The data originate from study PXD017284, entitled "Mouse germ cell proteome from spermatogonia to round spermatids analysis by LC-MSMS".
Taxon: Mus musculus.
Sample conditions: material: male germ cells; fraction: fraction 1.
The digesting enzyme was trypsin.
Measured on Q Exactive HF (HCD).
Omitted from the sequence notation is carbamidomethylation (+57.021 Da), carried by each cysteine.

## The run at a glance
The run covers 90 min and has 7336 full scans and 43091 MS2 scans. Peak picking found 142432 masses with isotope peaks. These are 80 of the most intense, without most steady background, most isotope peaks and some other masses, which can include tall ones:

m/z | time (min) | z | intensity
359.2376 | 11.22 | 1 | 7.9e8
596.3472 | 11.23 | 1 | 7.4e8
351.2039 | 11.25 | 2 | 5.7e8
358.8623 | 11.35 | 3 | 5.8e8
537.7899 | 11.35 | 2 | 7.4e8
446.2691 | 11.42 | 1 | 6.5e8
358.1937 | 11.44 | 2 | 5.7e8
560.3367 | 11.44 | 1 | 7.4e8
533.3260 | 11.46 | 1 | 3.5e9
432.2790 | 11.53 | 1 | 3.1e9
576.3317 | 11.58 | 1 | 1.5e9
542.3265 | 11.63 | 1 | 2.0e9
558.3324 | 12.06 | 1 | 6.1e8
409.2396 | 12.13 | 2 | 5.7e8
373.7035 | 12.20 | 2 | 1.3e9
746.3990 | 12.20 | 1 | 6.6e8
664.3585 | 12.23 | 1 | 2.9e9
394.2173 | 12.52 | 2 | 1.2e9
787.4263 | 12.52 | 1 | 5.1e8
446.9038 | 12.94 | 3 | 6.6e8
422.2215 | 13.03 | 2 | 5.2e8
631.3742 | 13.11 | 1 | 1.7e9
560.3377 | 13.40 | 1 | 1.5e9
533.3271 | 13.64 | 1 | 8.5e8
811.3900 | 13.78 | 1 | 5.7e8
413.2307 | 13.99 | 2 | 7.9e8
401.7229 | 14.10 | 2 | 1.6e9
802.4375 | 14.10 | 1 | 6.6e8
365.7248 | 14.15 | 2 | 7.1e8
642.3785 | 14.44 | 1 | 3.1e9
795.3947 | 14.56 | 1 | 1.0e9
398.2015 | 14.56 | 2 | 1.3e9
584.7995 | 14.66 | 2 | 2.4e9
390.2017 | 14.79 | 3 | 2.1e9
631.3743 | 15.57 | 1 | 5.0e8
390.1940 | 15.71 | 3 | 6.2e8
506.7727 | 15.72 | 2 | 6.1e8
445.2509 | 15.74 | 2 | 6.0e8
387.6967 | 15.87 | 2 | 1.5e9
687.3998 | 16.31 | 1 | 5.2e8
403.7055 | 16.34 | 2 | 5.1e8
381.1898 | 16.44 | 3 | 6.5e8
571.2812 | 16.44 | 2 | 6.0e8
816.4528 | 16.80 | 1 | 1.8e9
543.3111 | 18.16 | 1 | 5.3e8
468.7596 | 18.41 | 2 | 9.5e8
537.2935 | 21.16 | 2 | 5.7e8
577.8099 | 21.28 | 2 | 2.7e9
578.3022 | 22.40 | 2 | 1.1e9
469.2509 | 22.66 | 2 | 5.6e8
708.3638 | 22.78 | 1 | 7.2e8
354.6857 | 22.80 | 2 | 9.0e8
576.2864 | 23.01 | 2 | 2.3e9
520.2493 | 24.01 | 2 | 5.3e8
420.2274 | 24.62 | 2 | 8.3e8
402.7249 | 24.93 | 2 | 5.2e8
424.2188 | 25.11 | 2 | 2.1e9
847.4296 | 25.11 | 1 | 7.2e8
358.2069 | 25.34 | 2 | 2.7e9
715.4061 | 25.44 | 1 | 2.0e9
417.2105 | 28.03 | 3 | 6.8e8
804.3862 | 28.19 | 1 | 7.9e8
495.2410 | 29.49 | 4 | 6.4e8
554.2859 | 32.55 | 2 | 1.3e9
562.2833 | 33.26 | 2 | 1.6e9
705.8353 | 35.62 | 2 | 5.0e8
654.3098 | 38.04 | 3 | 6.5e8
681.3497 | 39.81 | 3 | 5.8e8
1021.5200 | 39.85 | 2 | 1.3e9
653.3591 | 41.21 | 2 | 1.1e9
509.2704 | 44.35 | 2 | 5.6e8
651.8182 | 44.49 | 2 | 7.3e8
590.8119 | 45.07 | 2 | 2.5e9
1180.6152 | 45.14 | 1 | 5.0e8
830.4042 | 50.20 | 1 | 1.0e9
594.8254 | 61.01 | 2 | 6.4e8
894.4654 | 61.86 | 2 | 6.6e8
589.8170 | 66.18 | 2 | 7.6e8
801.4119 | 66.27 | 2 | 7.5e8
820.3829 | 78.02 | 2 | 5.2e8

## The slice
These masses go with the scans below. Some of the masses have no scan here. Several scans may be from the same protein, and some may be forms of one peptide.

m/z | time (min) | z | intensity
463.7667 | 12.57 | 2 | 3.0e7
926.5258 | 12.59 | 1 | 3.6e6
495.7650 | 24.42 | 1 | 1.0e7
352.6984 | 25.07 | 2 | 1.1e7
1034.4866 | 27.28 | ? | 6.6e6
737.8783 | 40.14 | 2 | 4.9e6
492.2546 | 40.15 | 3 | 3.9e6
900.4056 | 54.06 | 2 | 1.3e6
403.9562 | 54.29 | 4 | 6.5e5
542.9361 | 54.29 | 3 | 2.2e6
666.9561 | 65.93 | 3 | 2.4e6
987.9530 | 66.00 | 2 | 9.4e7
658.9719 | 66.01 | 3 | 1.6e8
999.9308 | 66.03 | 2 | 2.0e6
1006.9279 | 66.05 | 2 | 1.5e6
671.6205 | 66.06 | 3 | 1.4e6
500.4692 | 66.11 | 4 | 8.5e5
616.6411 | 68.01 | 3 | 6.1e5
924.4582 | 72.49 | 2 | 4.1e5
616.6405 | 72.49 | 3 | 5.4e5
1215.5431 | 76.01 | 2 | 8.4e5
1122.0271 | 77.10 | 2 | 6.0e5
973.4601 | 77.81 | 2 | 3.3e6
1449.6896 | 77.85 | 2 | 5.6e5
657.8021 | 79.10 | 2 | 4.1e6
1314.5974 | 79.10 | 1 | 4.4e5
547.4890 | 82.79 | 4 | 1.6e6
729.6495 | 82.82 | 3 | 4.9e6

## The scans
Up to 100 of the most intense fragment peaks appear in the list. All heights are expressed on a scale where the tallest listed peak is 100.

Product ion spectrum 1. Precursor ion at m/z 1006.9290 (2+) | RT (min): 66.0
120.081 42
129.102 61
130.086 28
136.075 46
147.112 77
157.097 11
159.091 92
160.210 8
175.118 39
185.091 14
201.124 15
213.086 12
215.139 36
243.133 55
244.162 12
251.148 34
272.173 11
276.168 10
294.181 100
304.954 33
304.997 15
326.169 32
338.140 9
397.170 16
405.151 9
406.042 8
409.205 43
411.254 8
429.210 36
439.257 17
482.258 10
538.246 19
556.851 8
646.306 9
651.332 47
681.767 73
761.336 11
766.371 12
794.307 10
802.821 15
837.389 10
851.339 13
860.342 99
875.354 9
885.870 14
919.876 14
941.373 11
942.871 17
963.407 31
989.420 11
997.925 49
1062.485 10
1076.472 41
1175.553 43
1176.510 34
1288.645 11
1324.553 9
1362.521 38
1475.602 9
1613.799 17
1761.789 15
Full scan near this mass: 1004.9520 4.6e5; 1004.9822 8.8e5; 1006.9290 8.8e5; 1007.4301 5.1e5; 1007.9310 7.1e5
Proposed peptide: IEWLESHQDADIEDFK + a potassium ion in place of a proton (+37.956 Da) (site open)
How sure: 90%
Source protein: Endoplasmic reticulum chaperone BiP (Hspa5, P20029)
Peak annotations: 120.081 = Imm-F | 129.102 = y1-H2O+ | 130.086 = y1-NH3+ | 147.112 = y1+ | 159.091 = Imm-W | 215.139 = a2+ | 243.133 = b2+ | 276.168 = y2-H2O+ | 294.181 = y2+ | 409.205 = y3+ | 429.210 = b3+ | 538.246 = y4+ | 651.332 = y5+ | 681.767 = b11++ | 766.371 = y6+ | 794.307 = b13-NH3++ | 802.821 = b13++ | 837.389 = y7+ | 851.339 = b14-H2O++ | 860.342 = b14++ | 885.870 = y14++ | 941.373 = y15-H2O++ | 997.925 = precursor-H2O++ | 1062.485 = y9-H2O+ | 1362.521 = b11+ | 1475.602 = b12+

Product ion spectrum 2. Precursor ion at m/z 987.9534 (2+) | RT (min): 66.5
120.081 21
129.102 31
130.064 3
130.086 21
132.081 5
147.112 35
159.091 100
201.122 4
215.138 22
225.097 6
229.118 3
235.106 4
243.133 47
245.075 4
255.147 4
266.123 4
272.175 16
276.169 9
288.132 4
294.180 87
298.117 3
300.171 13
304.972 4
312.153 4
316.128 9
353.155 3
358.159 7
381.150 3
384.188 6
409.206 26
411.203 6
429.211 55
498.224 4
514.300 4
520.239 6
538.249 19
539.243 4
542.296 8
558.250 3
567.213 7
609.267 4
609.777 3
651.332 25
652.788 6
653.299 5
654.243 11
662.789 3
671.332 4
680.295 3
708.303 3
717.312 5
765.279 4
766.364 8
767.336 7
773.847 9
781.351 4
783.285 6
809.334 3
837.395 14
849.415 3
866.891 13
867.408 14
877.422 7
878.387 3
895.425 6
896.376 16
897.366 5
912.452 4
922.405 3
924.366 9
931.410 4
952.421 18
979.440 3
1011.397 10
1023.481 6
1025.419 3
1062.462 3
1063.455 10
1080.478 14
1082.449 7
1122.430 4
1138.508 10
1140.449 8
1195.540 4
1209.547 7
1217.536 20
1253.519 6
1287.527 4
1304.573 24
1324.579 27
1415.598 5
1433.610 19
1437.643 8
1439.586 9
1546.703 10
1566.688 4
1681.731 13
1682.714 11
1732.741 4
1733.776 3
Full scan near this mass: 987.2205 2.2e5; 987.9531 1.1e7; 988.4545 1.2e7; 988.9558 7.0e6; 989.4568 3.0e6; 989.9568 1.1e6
Relative to scan 1, this peptide measures about 37.95 Da lighter. Recurring here: scan 1's b3+, y1+, y2+, y3+, y4+, y5+, y6+ and y7+. Moved by the same mass, divided by the ion's charge: that scan's b11+ to 1324.579, b11++ to 662.789, b12+ to 1437.643, y14++ to 866.891.
Proposed peptide: IEWLESHQDADIEDFK
How sure: 99%
Source protein: Endoplasmic reticulum chaperone BiP (Hspa5, P20029)
Peak annotations: 120.081 = Imm-F | 129.102 = y1-H2O+ | 130.086 = y1-NH3+ | 147.112 = y1+ | 159.091 = Imm-W | 201.122 = int(DI-CO) | 215.138 = a2+ | 225.097 = int(SH) | 229.118 = int(DI) | 243.133 = b2+ | 245.075 = int(ED) | 266.123 = int(HQ) | 272.175 = int(WL-CO) | 276.169 = y2-H2O+ | 288.132 = int(EW-CO) | 294.180 = y2+ | 298.117 = int(EW-H2O) | 300.171 = int(WL) | 316.128 = int(EW) | 353.155 = int(SHQ) | 358.159 = int(DIE) | 381.150 = int(HQD) | 409.206 = y3+ | 411.203 = b3-H2O+ | 429.211 = b3+ | 514.300 = a4+ | 520.239 = y4-H2O+ | 538.249 = y4+ | 542.296 = b4+ | 558.250 = int(EWLE) | 609.267 = y10++ | 651.332 = y5+ | 652.788 = y11++ | 662.789 = b11++ | 671.332 = b5+ | 708.303 = y12-H2O++ | 717.312 = y12++ | 766.364 = y6+ | 773.847 = y13++ | 837.395 = y7+ | 866.891 = y14++ | 877.422 = b7-H2O+ | 895.425 = b7+ | 922.405 = y15-H2O++ | 931.410 = y15++ | 952.421 = y8+ | 979.440 = precursor-NH3++ | 1023.481 = b8+ | 1062.462 = y9-H2O+ | 1063.455 = y9-NH3+ | 1080.478 = y9+ | 1138.508 = b9+ | 1209.547 = b10+ | 1217.536 = y10+ | 1287.527 = y11-NH3+ | 1304.573 = y11+ | 1324.579 = b11+ | 1415.598 = y12-H2O+ | 1433.610 = y12+ | 1437.643 = b12+ | 1546.703 = y13+ | 1566.688 = b13+ | 1681.731 = b14+

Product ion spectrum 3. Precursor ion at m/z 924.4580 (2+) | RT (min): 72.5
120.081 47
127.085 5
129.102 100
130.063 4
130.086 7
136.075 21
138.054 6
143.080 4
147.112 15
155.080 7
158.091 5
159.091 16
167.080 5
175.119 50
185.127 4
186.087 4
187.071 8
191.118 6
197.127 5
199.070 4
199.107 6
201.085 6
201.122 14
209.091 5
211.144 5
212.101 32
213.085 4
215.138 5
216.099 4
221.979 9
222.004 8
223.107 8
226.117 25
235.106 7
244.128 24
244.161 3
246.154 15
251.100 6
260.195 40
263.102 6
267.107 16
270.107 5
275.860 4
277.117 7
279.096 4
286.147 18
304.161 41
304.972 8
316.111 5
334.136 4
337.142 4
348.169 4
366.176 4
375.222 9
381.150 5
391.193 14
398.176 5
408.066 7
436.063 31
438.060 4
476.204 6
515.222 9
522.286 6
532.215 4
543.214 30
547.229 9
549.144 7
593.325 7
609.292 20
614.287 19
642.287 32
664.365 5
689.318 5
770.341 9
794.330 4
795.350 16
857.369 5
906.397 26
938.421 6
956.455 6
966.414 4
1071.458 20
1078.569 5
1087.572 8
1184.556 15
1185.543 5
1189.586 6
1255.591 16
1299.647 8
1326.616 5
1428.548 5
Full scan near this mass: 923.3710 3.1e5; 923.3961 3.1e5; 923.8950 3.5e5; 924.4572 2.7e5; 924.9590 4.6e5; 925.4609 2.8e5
Proposed peptide: FEEHVQSVDIAAFDKI
How sure: 99%
Source protein: Elongation factor 1-delta (Eef1d, P57776)
Peak annotations: 120.081 = Imm-F | 260.195 = y2+ | 277.117 = b2+ | 334.136 = int(AFD) | 366.176 = int(EHV) | 375.222 = y3+ | 391.193 = int(FDK) | 515.222 = a4+ | 522.286 = y4+ | 543.214 = b4+ | 593.325 = y5+ | 614.287 = a5+ | 642.287 = b5+ | 664.365 = y6+ | 770.341 = b6+ | 857.369 = b7+ | 938.421 = b8-H2O+ | 956.455 = b8+ | 1071.458 = b9+ | 1078.569 = y10+ | 1184.556 = b10+ | 1189.586 = y11-NH3+ | 1255.591 = b11+ | 1326.616 = b12+

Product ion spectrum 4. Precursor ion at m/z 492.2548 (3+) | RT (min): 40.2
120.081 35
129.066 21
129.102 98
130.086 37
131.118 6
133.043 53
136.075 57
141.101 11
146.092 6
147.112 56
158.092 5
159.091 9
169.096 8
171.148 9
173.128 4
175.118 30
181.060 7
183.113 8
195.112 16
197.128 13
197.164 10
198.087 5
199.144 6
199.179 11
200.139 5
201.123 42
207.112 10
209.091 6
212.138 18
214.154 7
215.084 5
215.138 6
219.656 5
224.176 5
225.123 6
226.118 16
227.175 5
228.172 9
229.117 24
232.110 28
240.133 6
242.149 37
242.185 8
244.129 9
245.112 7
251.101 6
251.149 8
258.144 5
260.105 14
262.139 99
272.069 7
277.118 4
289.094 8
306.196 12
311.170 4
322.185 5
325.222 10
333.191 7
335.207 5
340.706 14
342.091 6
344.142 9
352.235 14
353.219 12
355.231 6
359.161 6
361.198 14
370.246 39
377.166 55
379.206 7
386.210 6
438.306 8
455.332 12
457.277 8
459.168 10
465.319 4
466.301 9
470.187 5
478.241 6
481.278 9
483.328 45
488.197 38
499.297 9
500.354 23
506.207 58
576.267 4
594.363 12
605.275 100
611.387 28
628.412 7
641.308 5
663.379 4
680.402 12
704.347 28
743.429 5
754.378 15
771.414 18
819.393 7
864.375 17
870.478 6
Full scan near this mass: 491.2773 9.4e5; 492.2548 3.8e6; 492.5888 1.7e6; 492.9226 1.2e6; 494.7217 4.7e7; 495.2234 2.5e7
Proposed peptide: KLQIQCVVEDDK
How sure: 99%
Source protein: Elongation factor 1-delta (Eef1d, P57776) (or a close relative)
Peak annotations: 129.102 = y1-H2O+ | 130.086 = y1-NH3+ | 133.043 = Imm-C(cam) | 147.112 = y1+ | 171.148 = int(VV-CO) | 199.144 = int(VV) | 201.123 = int(VE-CO) | 214.154 = int(LQ-CO) | 224.176 = b2-H2O+ | 229.117 = int(VE) | 232.110 = int(CV-CO) | 242.149 = int(LQ) | 242.185 = b2+ | 244.129 = y2-H2O+ | 245.112 = y2-NH3+ | 260.105 = int(CV) | 262.139 = y2+ | 289.094 = int(QC) | 306.196 = b5++ | 344.142 = int(VED) | 352.235 = b3-H2O+ | 353.219 = b3-NH3+ | 355.231 = int(LQI) | 370.246 = b3+ | 377.166 = y3+ | 386.210 = b6++ | 455.332 = a4+ | 459.168 = int(VEDD) | 465.319 = b4-H2O+ | 466.301 = b4-NH3+ | 483.328 = b4+ | 488.197 = y4-H2O+ | 506.207 = y4+ | 594.363 = b5-NH3+ | 605.275 = y5+ | 611.387 = b5+ | 704.347 = y6+ | 771.414 = b6+ | 864.375 = y7+ | 870.478 = b7+

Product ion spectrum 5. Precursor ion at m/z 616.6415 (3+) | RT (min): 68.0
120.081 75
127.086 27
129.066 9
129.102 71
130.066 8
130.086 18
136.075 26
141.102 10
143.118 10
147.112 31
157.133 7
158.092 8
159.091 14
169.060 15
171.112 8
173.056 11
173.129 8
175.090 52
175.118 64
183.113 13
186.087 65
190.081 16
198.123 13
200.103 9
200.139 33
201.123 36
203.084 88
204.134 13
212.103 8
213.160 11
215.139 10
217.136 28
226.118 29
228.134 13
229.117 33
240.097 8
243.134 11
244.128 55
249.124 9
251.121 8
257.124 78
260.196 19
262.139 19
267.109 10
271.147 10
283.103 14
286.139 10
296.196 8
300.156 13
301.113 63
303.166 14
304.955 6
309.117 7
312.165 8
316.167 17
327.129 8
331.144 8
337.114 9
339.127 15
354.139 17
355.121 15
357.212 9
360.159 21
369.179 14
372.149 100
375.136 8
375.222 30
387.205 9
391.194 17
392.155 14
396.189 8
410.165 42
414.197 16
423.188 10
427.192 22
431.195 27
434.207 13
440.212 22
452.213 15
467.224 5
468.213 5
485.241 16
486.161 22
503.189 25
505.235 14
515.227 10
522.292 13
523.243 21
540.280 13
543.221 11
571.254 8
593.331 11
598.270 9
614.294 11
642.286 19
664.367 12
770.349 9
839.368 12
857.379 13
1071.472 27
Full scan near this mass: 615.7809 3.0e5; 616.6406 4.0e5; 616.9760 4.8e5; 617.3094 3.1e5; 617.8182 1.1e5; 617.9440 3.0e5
Same neutral mass as scan 3, at another charge, but 4 min earlier. The peaks in common include scan 3's b6+, b7+, b9+, y2+, y3+, y4+, y5+ and y6+.
Proposed peptide: FEEHVQSVDIAAFDKI
How sure: 90%
Source protein: Elongation factor 1-delta (Eef1d, P57776)
Peak annotations: 120.081 = Imm-F | 249.124 = a2+ | 260.196 = y2+ | 357.212 = y3-H2O+ | 375.222 = y3+ | 515.227 = a4+ | 522.292 = y4+ | 543.221 = b4+ | 593.331 = y5+ | 614.294 = a5+ | 642.286 = b5+ | 664.367 = y6+ | 770.349 = b6+ | 839.368 = b7-H2O+ | 857.379 = b7+ | 1071.472 = b9+

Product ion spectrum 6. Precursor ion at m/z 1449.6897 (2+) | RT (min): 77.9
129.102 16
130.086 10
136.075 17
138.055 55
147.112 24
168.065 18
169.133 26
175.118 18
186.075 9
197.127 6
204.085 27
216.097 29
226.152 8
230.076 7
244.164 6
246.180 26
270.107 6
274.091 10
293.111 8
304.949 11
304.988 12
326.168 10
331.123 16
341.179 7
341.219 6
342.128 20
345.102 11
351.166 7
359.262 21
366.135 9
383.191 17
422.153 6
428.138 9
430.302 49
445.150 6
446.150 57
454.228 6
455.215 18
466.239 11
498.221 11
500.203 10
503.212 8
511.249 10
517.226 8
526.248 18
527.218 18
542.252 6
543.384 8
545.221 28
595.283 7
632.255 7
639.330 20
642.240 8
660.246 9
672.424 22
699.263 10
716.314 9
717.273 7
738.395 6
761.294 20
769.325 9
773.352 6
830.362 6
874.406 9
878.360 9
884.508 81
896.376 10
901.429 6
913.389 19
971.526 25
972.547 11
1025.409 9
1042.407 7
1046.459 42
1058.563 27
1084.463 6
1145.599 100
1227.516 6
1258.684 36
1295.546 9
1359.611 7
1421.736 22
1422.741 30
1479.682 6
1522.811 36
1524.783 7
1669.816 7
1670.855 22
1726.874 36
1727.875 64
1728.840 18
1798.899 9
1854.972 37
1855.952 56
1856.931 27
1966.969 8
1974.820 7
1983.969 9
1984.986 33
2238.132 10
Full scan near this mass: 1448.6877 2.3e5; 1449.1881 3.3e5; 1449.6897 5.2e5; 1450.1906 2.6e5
Proposed peptide: TNDDVDGPVEGAGFTYISSSPDEIALVK with an M+2 precursor
How sure: 99%
Source protein: Phospholipid-transporting ATPase 11C (Atp11c, Q9QZW0)
Peak annotations: 129.102 = y1-H2O+ | 130.086 = y1-NH3+ | 136.075 = Imm-Y | 147.112 = y1+ | 169.133 = int(PV-CO) | 197.127 = int(PV) | 216.097 = b2+ | 230.076 = int(ND) | 246.180 = y2+ | 270.107 = int(DGP) | 326.168 = int(PVE) | 331.123 = b3+ | 342.128 = int(PDE) | 345.102 = int(NDD) | 359.262 = y3+ | 383.191 = int(GPVE) | 428.138 = b4-H2O+ | 430.302 = y4+ | 446.150 = b4+ | 454.228 = int(PVEGA) | 455.215 = int(PDEI) | 511.249 = int(PVEGAG) | 517.226 = a5+ | 526.248 = int(PDEIA) | 527.218 = b5-H2O+ | 543.384 = y5+ | 545.221 = b5+ | 639.330 = int(PDEIAL) | 642.240 = b6-H2O+ | 660.246 = b6+ | 672.424 = y6+ | 699.263 = b7-H2O+ | 717.273 = b7+ | 884.508 = y8+ | 896.376 = b9-NH3+ | 913.389 = b9+ | 971.526 = y9+ | 1025.409 = b10-NH3+ | 1058.563 = y10+ | 1145.599 = y11+ | 1227.516 = b13+ | 1258.684 = y12+ | 1421.736 = y13+ | 1422.741 = y13+ iso1 | 1522.811 = y14+ | 1726.874 = y16+ | 1727.875 = y16+ iso1 | 1854.972 = y18+ | 1966.969 = y19-NH3+ | 1983.969 = y19+ | 1984.986 = y19+ iso1

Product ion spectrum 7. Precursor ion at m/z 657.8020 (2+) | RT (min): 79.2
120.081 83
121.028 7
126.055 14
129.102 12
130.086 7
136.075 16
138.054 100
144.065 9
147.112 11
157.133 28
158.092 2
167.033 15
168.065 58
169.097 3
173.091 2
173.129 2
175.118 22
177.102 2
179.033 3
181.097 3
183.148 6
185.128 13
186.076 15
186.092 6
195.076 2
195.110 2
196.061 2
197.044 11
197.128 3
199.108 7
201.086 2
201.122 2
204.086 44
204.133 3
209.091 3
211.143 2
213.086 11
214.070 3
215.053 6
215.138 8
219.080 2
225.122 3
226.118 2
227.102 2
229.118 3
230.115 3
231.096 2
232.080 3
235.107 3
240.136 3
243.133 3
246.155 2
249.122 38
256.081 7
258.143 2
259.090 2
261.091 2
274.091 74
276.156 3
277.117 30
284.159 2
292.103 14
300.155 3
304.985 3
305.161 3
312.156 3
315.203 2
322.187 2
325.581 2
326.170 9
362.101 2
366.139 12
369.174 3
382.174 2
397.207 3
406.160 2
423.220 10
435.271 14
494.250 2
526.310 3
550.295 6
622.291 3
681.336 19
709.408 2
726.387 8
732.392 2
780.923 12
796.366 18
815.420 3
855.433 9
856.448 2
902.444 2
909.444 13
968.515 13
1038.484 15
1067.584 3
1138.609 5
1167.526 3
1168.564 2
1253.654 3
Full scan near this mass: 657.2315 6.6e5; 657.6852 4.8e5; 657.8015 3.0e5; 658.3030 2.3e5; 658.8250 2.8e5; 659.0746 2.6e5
Proposed peptide: FEELN(+0.98)MDLFR
How sure: 99%
Source protein: Endoplasmic reticulum chaperone BiP (Hspa5, P20029)
Peak annotations: 120.081 = Imm-F | 158.092 = y1-NH3+ | 175.118 = y1+ | 249.122 = a2+ | 277.117 = b2+ | 305.161 = y2-NH3+ | 322.187 = y2+ | 362.101 = int(N(+0.98)MD) | 406.160 = b3+ | 435.271 = y3+ | 550.295 = y4+ | 681.336 = y5+ | 796.366 = y6+ | 909.444 = y7+ | 1038.484 = y8+ | 1167.526 = y9+

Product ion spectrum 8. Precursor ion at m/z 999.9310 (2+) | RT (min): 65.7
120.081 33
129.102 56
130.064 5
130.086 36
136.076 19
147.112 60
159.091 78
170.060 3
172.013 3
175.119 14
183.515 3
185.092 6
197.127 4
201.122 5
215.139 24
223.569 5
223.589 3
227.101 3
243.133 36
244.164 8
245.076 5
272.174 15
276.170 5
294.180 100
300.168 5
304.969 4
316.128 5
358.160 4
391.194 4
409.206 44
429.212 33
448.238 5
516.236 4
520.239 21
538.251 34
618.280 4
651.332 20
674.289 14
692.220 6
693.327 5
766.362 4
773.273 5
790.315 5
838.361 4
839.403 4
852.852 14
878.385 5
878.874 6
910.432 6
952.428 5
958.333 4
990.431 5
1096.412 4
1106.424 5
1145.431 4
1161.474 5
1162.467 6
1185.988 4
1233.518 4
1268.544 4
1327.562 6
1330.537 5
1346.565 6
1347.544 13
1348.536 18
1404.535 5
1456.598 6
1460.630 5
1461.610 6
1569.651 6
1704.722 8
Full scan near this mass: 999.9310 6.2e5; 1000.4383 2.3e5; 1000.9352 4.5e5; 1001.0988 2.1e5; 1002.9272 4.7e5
Against scan 2, this peptide measures about 23.96 Da heavier. Recurring here: scan 2's b3+, y1+, y2+, y3+, y4+, y5+, y6+ and y8+. Moved by the same mass, divided by the ion's charge: scan 2's b9+ to 1162.467, b10+ to 1233.518, b11+ to 1348.536, b12+ to 1461.610, y14++ to 878.874.
Proposed peptide: IEWLESHQDADIEDFK, carrying an aluminium ion in place of three protons (+23.958 Da) at an undetermined site
How sure: 90%
Source protein: Endoplasmic reticulum chaperone BiP (Hspa5, P20029)
Peak annotations: 120.081 = Imm-F | 129.102 = y1-H2O+ | 130.086 = y1-NH3+ | 147.112 = y1+ | 159.091 = Imm-W | 215.139 = a2+ | 243.133 = b2+ | 245.076 = int(ED) | 272.174 = int(WL-CO) | 276.170 = y2-H2O+ | 294.180 = y2+ | 300.168 = int(WL) | 316.128 = int(EW) | 358.160 = int(DIE) | 391.194 = y3-H2O+ | 409.206 = y3+ | 429.212 = b3+ | 520.239 = y4-H2O+ | 538.251 = y4+ | 651.332 = y5+ | 766.362 = y6+ | 878.874 = y14++ | 952.428 = y8+ | 1145.431 = b9-NH3+ | 1162.467 = b9+ | 1233.518 = b10+ | 1330.537 = b11-H2O+ | 1348.536 = b11+ | 1461.610 = b12+

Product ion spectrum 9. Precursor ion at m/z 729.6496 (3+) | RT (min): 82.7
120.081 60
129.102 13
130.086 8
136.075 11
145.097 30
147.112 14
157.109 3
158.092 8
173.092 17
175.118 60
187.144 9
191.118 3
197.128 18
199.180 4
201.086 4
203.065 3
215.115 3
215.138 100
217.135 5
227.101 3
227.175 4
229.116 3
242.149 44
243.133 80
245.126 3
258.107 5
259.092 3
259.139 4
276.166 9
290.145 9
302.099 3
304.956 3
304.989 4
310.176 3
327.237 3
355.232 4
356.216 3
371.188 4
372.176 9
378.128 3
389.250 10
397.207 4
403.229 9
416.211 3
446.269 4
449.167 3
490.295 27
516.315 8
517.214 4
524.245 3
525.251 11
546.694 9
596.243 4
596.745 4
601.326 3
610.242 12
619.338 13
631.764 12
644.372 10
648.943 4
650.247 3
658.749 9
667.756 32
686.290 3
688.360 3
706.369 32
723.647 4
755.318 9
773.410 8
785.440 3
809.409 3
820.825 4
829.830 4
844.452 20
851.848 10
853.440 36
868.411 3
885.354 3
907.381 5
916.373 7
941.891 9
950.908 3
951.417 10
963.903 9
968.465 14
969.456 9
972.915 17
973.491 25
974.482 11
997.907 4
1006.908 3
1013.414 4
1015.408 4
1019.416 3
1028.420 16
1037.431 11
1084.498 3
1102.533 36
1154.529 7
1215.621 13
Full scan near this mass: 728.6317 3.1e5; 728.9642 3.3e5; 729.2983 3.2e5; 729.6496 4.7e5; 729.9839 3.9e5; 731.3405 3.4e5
Proposed peptide: IEIESFFEGEDFSETLTR and a calcium ion in place of two protons (+37.947 Da), position not fixed by the fragments
How sure: 90%
Source protein: Endoplasmic reticulum chaperone BiP (Hspa5, P20029)
Peak annotations: 120.081 = Imm-F | 157.109 = y1-H2O+ | 158.092 = y1-NH3+ | 175.118 = y1+ | 215.138 = a2+ | 243.133 = b2+ | 259.139 = y2-NH3+ | 276.166 = y2+ | 310.176 = y5++ | 356.216 = b3+ | 372.176 = int(EIE) | 389.250 = y3+ | 490.295 = y4+ | 596.745 = y10++ | 601.326 = y5-H2O+ | 619.338 = y5+ | 648.943 = y16+++ | 688.360 = y6-H2O+ | 706.369 = y6+ | 723.647 = precursor-H2O+++ | 851.848 = y14++ | 853.440 = y7+ | 916.373 = y15++ | 963.903 = y16-H2O++ | 968.465 = y8+ | 972.915 = y16++ | 1028.420 = y17-H2O++ | 1037.431 = y17++

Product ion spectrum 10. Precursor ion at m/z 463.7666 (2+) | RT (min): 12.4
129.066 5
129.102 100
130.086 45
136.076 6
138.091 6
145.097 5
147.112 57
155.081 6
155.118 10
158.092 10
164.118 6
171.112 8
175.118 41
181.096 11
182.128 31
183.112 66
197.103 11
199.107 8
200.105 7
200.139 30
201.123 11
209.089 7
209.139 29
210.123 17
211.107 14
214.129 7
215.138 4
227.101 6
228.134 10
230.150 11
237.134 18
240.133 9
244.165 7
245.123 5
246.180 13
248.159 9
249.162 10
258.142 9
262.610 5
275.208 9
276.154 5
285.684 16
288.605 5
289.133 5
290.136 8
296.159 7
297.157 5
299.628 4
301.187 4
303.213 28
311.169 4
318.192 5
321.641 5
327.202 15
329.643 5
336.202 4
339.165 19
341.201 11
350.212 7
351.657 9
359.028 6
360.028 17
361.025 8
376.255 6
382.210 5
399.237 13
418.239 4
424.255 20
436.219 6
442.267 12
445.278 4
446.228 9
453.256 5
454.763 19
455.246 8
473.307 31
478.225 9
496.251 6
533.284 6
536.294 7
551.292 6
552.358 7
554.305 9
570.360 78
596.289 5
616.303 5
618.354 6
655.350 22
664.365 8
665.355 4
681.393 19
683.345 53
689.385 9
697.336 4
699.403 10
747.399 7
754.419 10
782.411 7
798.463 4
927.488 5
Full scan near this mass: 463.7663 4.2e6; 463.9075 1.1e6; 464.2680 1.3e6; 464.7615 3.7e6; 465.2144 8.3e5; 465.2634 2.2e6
Proposed peptide: QVEPPTKK
How sure: 99%
Source protein: Elongation factor 1-delta (Eef1d, P57776)
Peak annotations: 129.102 = y1-H2O+ | 130.086 = y1-NH3+ | 147.112 = y1+ | 200.139 = a2+ | 210.123 = b2-H2O+ | 211.107 = b2-NH3+ | 228.134 = b2+ | 275.208 = y2+ | 285.684 = y5++ | 296.159 = int(PPT) | 327.202 = int(PTK) | 339.165 = b3-H2O+ | 341.201 = y6-H2O++ | 376.255 = y3+ | 424.255 = int(PPTK) | 436.219 = b4-H2O+ | 454.763 = precursor-H2O++ | 473.307 = y4+ | 570.360 = y5+ | 681.393 = y6-H2O+ | 699.403 = y6+ | 798.463 = y7+

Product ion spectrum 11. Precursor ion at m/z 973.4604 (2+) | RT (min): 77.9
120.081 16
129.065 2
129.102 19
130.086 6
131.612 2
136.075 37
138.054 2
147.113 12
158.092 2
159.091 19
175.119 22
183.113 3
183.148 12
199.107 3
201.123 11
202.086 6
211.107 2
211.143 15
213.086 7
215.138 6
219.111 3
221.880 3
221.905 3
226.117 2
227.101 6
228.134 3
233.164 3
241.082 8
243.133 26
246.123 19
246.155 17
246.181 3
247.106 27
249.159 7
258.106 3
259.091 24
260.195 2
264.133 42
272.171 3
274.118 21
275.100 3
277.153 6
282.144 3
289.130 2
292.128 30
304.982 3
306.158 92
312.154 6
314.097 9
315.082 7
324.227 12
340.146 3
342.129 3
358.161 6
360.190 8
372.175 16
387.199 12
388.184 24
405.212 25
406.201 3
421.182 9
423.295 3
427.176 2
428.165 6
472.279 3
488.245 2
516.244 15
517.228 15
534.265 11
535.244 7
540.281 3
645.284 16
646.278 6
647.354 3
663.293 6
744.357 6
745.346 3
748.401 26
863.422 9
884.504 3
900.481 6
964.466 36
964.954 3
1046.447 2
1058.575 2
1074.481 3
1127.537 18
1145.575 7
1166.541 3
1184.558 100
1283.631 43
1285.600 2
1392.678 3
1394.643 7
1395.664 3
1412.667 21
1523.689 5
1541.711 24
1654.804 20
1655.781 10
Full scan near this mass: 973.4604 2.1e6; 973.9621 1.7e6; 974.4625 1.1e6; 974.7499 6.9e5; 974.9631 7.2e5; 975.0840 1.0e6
Proposed peptide: QYLEEVGYTDTILDMR
How sure: 99%
Source protein: Striatin-4 (Strn4, P58404)
Peak annotations: 136.075 = Imm-Y | 158.092 = y1-NH3+ | 175.119 = y1+ | 215.138 = int(TI) | 241.082 = int(EE-H2O) | 243.133 = int(LE) | 249.159 = int(YL-CO) | 259.091 = int(EE) | 264.133 = a2+ | 274.118 = b2-H2O+ | 275.100 = b2-NH3+ | 277.153 = int(YL) | 289.130 = y2-NH3+ | 292.128 = b2+ | 306.158 = y2+ | 358.161 = int(EEV) | 372.175 = int(LEE) | 387.199 = b3-H2O+ | 388.184 = b3-NH3+ | 405.212 = b3+ | 421.182 = y3+ | 516.244 = b4-H2O+ | 517.228 = b4-NH3+ | 645.284 = b5-H2O+ | 647.354 = y5+ | 663.293 = b5+ | 744.357 = b6-H2O+ | 745.346 = b6-NH3+ | 748.401 = y6+ | 863.422 = y7+ | 964.466 = y8+ | 964.954 = precursor-NH3++ | 1127.537 = y9+ | 1166.541 = y10-H2O+ | 1184.558 = y10+ | 1283.631 = y11+ | 1394.643 = b12-H2O+ | 1412.667 = b12+ | 1523.689 = y13-H2O+ | 1541.711 = y13+ | 1654.804 = y14+

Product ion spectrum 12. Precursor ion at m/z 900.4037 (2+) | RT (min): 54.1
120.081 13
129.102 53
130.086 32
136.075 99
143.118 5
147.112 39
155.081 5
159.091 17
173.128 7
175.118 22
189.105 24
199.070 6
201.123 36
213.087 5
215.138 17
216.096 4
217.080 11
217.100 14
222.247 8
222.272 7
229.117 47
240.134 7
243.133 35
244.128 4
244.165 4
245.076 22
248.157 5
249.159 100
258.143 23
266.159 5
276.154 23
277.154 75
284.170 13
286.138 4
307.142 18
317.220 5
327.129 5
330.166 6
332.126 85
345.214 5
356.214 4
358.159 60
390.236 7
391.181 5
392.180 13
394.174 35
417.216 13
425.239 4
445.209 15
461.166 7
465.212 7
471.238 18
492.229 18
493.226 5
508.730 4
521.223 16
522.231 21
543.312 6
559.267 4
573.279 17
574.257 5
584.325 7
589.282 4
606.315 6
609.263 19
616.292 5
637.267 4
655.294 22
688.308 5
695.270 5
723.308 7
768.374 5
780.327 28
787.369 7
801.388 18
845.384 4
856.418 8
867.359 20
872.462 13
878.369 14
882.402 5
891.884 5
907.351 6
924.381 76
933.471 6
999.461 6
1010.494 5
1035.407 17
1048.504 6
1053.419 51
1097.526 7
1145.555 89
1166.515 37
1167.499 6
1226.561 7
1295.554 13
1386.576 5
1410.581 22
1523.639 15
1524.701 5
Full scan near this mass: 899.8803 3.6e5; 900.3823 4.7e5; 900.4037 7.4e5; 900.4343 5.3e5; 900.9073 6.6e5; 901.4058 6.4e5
Proposed peptide: LYLDELEGSGNSGASCK
How sure: 99%
Source protein: Golgi-associated PDZ and coiled-coil motif-containing protein (Gopc, Q8BH60)
Peak annotations: 129.102 = y1-H2O+ | 130.086 = y1-NH3+ | 136.075 = Imm-Y | 147.112 = y1+ | 201.123 = int(LD-CO) | 215.138 = int(EL-CO) | 216.096 = int(SGA) | 217.080 = int(DE-CO) | 229.117 = int(LD) | 243.133 = int(EL) | 245.076 = int(DE) | 249.159 = a2+ | 277.154 = b2+ | 307.142 = y2+ | 358.159 = int(LDE) | 390.236 = b3+ | 392.180 = int(YLD) | 394.174 = y3+ | 465.212 = y4+ | 521.223 = int(YLDE) | 522.231 = y5+ | 609.263 = y6+ | 616.292 = b5-H2O+ | 723.308 = y7+ | 780.327 = y8+ | 867.359 = y9+ | 891.884 = precursor-NH3++ | 907.351 = y10-NH3+ | 924.381 = y10+ | 1035.407 = y11-H2O+ | 1053.419 = y11+ | 1166.515 = y12+ | 1295.554 = y13+ | 1410.581 = y14+ | 1523.639 = y15+

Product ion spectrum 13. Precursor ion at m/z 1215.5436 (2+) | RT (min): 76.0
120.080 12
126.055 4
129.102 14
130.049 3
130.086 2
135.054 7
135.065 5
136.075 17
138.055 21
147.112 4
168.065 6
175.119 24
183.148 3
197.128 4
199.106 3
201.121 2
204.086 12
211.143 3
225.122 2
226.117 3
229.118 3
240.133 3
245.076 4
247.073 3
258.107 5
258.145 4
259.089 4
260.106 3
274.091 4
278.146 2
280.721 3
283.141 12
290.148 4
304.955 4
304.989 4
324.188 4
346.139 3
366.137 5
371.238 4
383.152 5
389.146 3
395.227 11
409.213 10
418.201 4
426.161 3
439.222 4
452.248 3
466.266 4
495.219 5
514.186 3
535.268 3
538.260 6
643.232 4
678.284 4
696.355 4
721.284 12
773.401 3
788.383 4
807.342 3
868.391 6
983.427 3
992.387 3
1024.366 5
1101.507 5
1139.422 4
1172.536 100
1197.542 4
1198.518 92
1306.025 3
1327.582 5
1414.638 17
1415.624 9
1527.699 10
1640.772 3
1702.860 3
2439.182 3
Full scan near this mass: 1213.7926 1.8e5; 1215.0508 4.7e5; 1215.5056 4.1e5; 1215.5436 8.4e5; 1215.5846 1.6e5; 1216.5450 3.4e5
Proposed peptide: EGVDMEQ(+0.98)LLSLGSSDGDEKYEK
How sure: 55%
Not ruled out: EGVDMEQLLSLGSSDGDEKYEK with an M+1 precursor, 35%
Source protein: Programmed cell death protein 2-like (Pdcd2l, Q8C5N5)
Peak annotations for the leading candidate: 129.102 = y1-H2O+ | 130.086 = y1-NH3+ | 136.075 = Imm-Y | 147.112 = y1+ | 258.145 = a3+ | 383.152 = b4-H2O+ | 439.222 = y3+ | 514.186 = b5-H2O+ | 643.232 = b6-H2O+ | 696.355 = y5+ | 868.391 = y7+ | 983.427 = y8+ | 1327.582 = y12+ | 1414.638 = y13+ | 1527.699 = y14+ | 1640.772 = y15+

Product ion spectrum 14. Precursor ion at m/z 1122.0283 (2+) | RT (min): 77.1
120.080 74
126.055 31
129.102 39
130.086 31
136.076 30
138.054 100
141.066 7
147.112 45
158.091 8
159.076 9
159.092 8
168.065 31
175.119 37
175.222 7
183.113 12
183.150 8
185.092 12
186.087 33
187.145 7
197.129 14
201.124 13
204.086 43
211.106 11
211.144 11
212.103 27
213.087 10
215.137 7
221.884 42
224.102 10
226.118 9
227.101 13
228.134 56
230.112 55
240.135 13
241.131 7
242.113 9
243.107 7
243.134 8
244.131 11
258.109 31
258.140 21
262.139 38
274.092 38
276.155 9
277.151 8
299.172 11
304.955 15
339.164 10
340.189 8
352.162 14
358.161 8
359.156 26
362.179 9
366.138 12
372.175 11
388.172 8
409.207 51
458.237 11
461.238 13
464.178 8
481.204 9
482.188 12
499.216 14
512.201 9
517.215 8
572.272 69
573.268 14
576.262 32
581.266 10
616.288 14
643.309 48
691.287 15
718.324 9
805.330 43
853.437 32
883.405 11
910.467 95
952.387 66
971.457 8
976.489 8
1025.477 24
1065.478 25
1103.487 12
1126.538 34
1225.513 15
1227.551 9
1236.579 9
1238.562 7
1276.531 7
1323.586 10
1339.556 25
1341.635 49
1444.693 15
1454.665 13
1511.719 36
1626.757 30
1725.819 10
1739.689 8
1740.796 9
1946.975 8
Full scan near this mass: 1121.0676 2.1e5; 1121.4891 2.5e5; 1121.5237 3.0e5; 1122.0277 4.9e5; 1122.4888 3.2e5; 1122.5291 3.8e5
Proposed peptide: GTTQEVDGLSQTDGPLAYFDK with an M+1 precursor
How sure: 99%
Source protein: Phospholipid-transporting ATPase 11C (Atp11c, Q9QZW0)
Peak annotations: 120.080 = Imm-F | 129.102 = y1-H2O+ | 130.086 = y1-NH3+ | 136.076 = Imm-Y | 141.066 = b2-H2O+ | 147.112 = y1+ | 159.076 = b2+ | 242.113 = b3-H2O+ | 244.131 = y2-H2O+ | 262.139 = y2+ | 359.156 = int(TQE) | 409.207 = y3+ | 499.216 = b5-H2O+ | 517.215 = b5+ | 572.272 = y4+ | 616.288 = b6+ | 643.309 = y5+ | 853.437 = y7+ | 883.405 = b9-H2O+ | 910.467 = y8+ | 1025.477 = y9+ | 1126.538 = y10+ | 1236.579 = y11-H2O+ | 1341.635 = y12+ | 1511.719 = y14+ | 1626.757 = y15+ | 1725.819 = y16+

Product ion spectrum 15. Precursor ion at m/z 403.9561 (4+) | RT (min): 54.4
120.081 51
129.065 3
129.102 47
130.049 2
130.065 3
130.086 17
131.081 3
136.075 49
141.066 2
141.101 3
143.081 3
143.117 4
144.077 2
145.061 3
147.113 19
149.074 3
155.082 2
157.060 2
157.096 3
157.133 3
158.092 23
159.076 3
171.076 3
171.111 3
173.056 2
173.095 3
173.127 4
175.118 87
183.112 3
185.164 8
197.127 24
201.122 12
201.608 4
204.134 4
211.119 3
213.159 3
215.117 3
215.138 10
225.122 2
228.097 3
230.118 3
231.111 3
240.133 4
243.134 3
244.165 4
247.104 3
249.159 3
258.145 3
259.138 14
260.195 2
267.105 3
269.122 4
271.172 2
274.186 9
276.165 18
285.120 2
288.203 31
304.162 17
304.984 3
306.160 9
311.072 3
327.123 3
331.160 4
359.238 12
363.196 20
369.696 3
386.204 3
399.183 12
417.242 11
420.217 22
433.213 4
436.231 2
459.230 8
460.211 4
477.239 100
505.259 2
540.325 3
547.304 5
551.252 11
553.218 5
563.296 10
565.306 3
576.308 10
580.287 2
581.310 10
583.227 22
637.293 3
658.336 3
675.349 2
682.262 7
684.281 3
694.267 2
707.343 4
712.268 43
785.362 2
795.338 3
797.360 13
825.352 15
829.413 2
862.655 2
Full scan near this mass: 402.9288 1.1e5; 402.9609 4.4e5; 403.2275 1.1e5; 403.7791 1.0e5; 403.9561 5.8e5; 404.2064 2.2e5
Proposed peptide: KSDIDEIVLVGGSTR with an aluminium ion in place of three protons (+23.958 Da) (unlocalised)
How sure: 90%
Source protein: Endoplasmic reticulum chaperone BiP (Hspa5, P20029)
Peak annotations: 129.102 = int(VG-CO) | 145.061 = int(GS) | 157.096 = int(VG) | 158.092 = y1-NH3+ | 173.095 = y3-H2O++ | 175.118 = y1+ | 185.164 = int(IV-CO) | 201.608 = y4-H2O++ | 213.159 = int(IV) | 215.138 = int(EI-CO) | 225.122 = int(EI-H2O) | 230.118 = y5-H2O++ | 243.134 = int(EI) | 259.138 = y2-NH3+ | 276.165 = y2+ | 331.160 = b3+ | 363.196 = y3+ | 420.217 = y4+ | 459.230 = y5-H2O+ | 460.211 = y5-NH3+ | 477.239 = y5+ | 576.308 = y6+ | 583.227 = b5+ | 712.268 = b6+ | 797.360 = a7+ | 825.352 = b7+

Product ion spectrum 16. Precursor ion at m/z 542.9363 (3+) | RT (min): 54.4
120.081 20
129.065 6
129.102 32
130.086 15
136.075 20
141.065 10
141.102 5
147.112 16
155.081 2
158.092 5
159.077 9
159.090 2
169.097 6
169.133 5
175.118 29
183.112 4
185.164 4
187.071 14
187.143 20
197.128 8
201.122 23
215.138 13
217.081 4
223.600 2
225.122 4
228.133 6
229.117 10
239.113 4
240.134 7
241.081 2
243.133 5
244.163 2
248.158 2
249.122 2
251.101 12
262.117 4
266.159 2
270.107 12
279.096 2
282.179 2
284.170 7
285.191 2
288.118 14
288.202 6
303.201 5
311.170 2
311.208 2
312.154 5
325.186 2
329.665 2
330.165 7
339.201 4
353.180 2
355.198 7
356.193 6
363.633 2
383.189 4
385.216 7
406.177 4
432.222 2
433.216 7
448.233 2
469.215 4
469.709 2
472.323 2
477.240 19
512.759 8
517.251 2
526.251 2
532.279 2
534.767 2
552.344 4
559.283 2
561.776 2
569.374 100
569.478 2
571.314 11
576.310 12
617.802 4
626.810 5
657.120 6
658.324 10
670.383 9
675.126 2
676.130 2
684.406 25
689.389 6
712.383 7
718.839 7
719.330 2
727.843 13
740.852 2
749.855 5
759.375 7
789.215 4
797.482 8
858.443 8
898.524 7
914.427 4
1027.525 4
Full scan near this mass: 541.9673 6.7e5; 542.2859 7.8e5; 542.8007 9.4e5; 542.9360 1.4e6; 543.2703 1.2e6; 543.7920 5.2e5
Proposed peptide: KSDIDEIVLVGGSTR with a calcium ion in place of two protons (+37.947 Da); the site is not settled
How sure: 40%
Source protein: Endoplasmic reticulum chaperone BiP (Hspa5, P20029), if the peptide is right
Peak annotations: 158.092 = y1-NH3+ | 175.118 = y1+ | 363.633 = b6++ | 469.709 = b8++ | 477.240 = y5+ | 517.251 = b9-H2O++ | 526.251 = b9++ | 534.767 = y10++ | 576.310 = y6+ | 689.389 = y7+ | 740.852 = y14-H2O++ | 749.855 = y14++

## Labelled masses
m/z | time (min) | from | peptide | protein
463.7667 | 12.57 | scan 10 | QVEPPTKK | Eef1d
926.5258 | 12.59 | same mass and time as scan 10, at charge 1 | QVEPPTKK | Eef1d
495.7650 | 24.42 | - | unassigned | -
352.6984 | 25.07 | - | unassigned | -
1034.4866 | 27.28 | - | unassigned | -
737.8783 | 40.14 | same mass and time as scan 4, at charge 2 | KLQIQCVVEDDK | Eef1d (or a close relative)
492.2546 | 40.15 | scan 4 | KLQIQCVVEDDK | Eef1d (or a close relative)
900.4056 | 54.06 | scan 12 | LYLDELEGSGNSGASCK | Gopc
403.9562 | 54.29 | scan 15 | KSDIDEIVLVGGSTR and an aluminium ion in place of three protons (+23.958 Da), position not fixed by the fragments | Hspa5
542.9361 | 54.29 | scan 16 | KSDIDEIVLVGGSTR plus a calcium ion in place of two protons (+37.947 Da), site not determined (only a guess) | Hspa5, if the peptide is right
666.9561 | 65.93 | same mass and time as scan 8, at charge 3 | IEWLESHQDADIEDFK, carrying an aluminium ion in place of three protons (+23.958 Da) at an undetermined site | Hspa5
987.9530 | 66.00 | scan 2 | IEWLESHQDADIEDFK | Hspa5
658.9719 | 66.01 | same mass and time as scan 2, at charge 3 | IEWLESHQDADIEDFK | Hspa5
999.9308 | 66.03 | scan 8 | IEWLESHQDADIEDFK with an aluminium ion in place of three protons (+23.958 Da); the site is not settled | Hspa5
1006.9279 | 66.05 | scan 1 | IEWLESHQDADIEDFK with a potassium ion in place of a proton (+37.956 Da) (unlocalised) | Hspa5
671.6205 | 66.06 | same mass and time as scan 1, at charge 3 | IEWLESHQDADIEDFK, carrying a potassium ion in place of a proton (+37.956 Da) at an undetermined site | Hspa5
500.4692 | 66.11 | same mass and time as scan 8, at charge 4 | IEWLESHQDADIEDFK and an aluminium ion in place of three protons (+23.958 Da), position not fixed by the fragments | Hspa5
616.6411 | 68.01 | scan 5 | FEEHVQSVDIAAFDKI | Eef1d
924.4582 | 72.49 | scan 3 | FEEHVQSVDIAAFDKI | Eef1d
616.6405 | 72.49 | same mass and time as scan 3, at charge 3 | FEEHVQSVDIAAFDKI | Eef1d
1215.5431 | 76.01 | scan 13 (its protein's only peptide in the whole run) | EGVDMEQ(+0.98)LLSLGSSDGDEKYEK (uncertain) | Pdcd2l (rests on one peptide)
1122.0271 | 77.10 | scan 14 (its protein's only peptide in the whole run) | GTTQEVDGLSQTDGPLAYFDK with an M+1 precursor | Atp11c (rests on one peptide)
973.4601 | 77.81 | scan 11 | QYLEEVGYTDTILDMR | Strn4
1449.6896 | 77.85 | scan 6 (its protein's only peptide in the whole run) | TNDDVDGPVEGAGFTYISSSPDEIALVK with an M+2 precursor | Atp11c (rests on one peptide)
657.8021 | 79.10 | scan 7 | FEELN(+0.98)MDLFR | Hspa5
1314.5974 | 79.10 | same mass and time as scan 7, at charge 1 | FEELN(+0.98)MDLFR | Hspa5
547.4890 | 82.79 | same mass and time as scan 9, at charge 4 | IEIESFFEGEDFSETLTR plus a calcium ion in place of two protons (+37.947 Da), site not determined | Hspa5
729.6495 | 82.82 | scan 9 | IEIESFFEGEDFSETLTR + a calcium ion in place of two protons (+37.947 Da) (site open) | Hspa5

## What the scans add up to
- Scans 1, 2, 7, 8, 9 and 15: 4 peptides of Endoplasmic reticulum chaperone BiP (Hspa5, P20029). These scans cover residues 308-325, 328-337, 354-368 and 603-618 of its 655 residues. Scan 16 may belong here too.
- Scans 3, 4, 5 and 10: 3 peptides of Elongation factor 1-delta (Eef1d, P57776). These scans cover residues 137-144, 242-253 and 266-281 of its 281 residues. 1 of the peptides could also come from a close relative.
- Scans 6 and 14: 2 peptides of Phospholipid-transporting ATPase 11C (Atp11c, Q9QZW0). These scans cover residues 433-453 and 476-503 of its 1129 residues.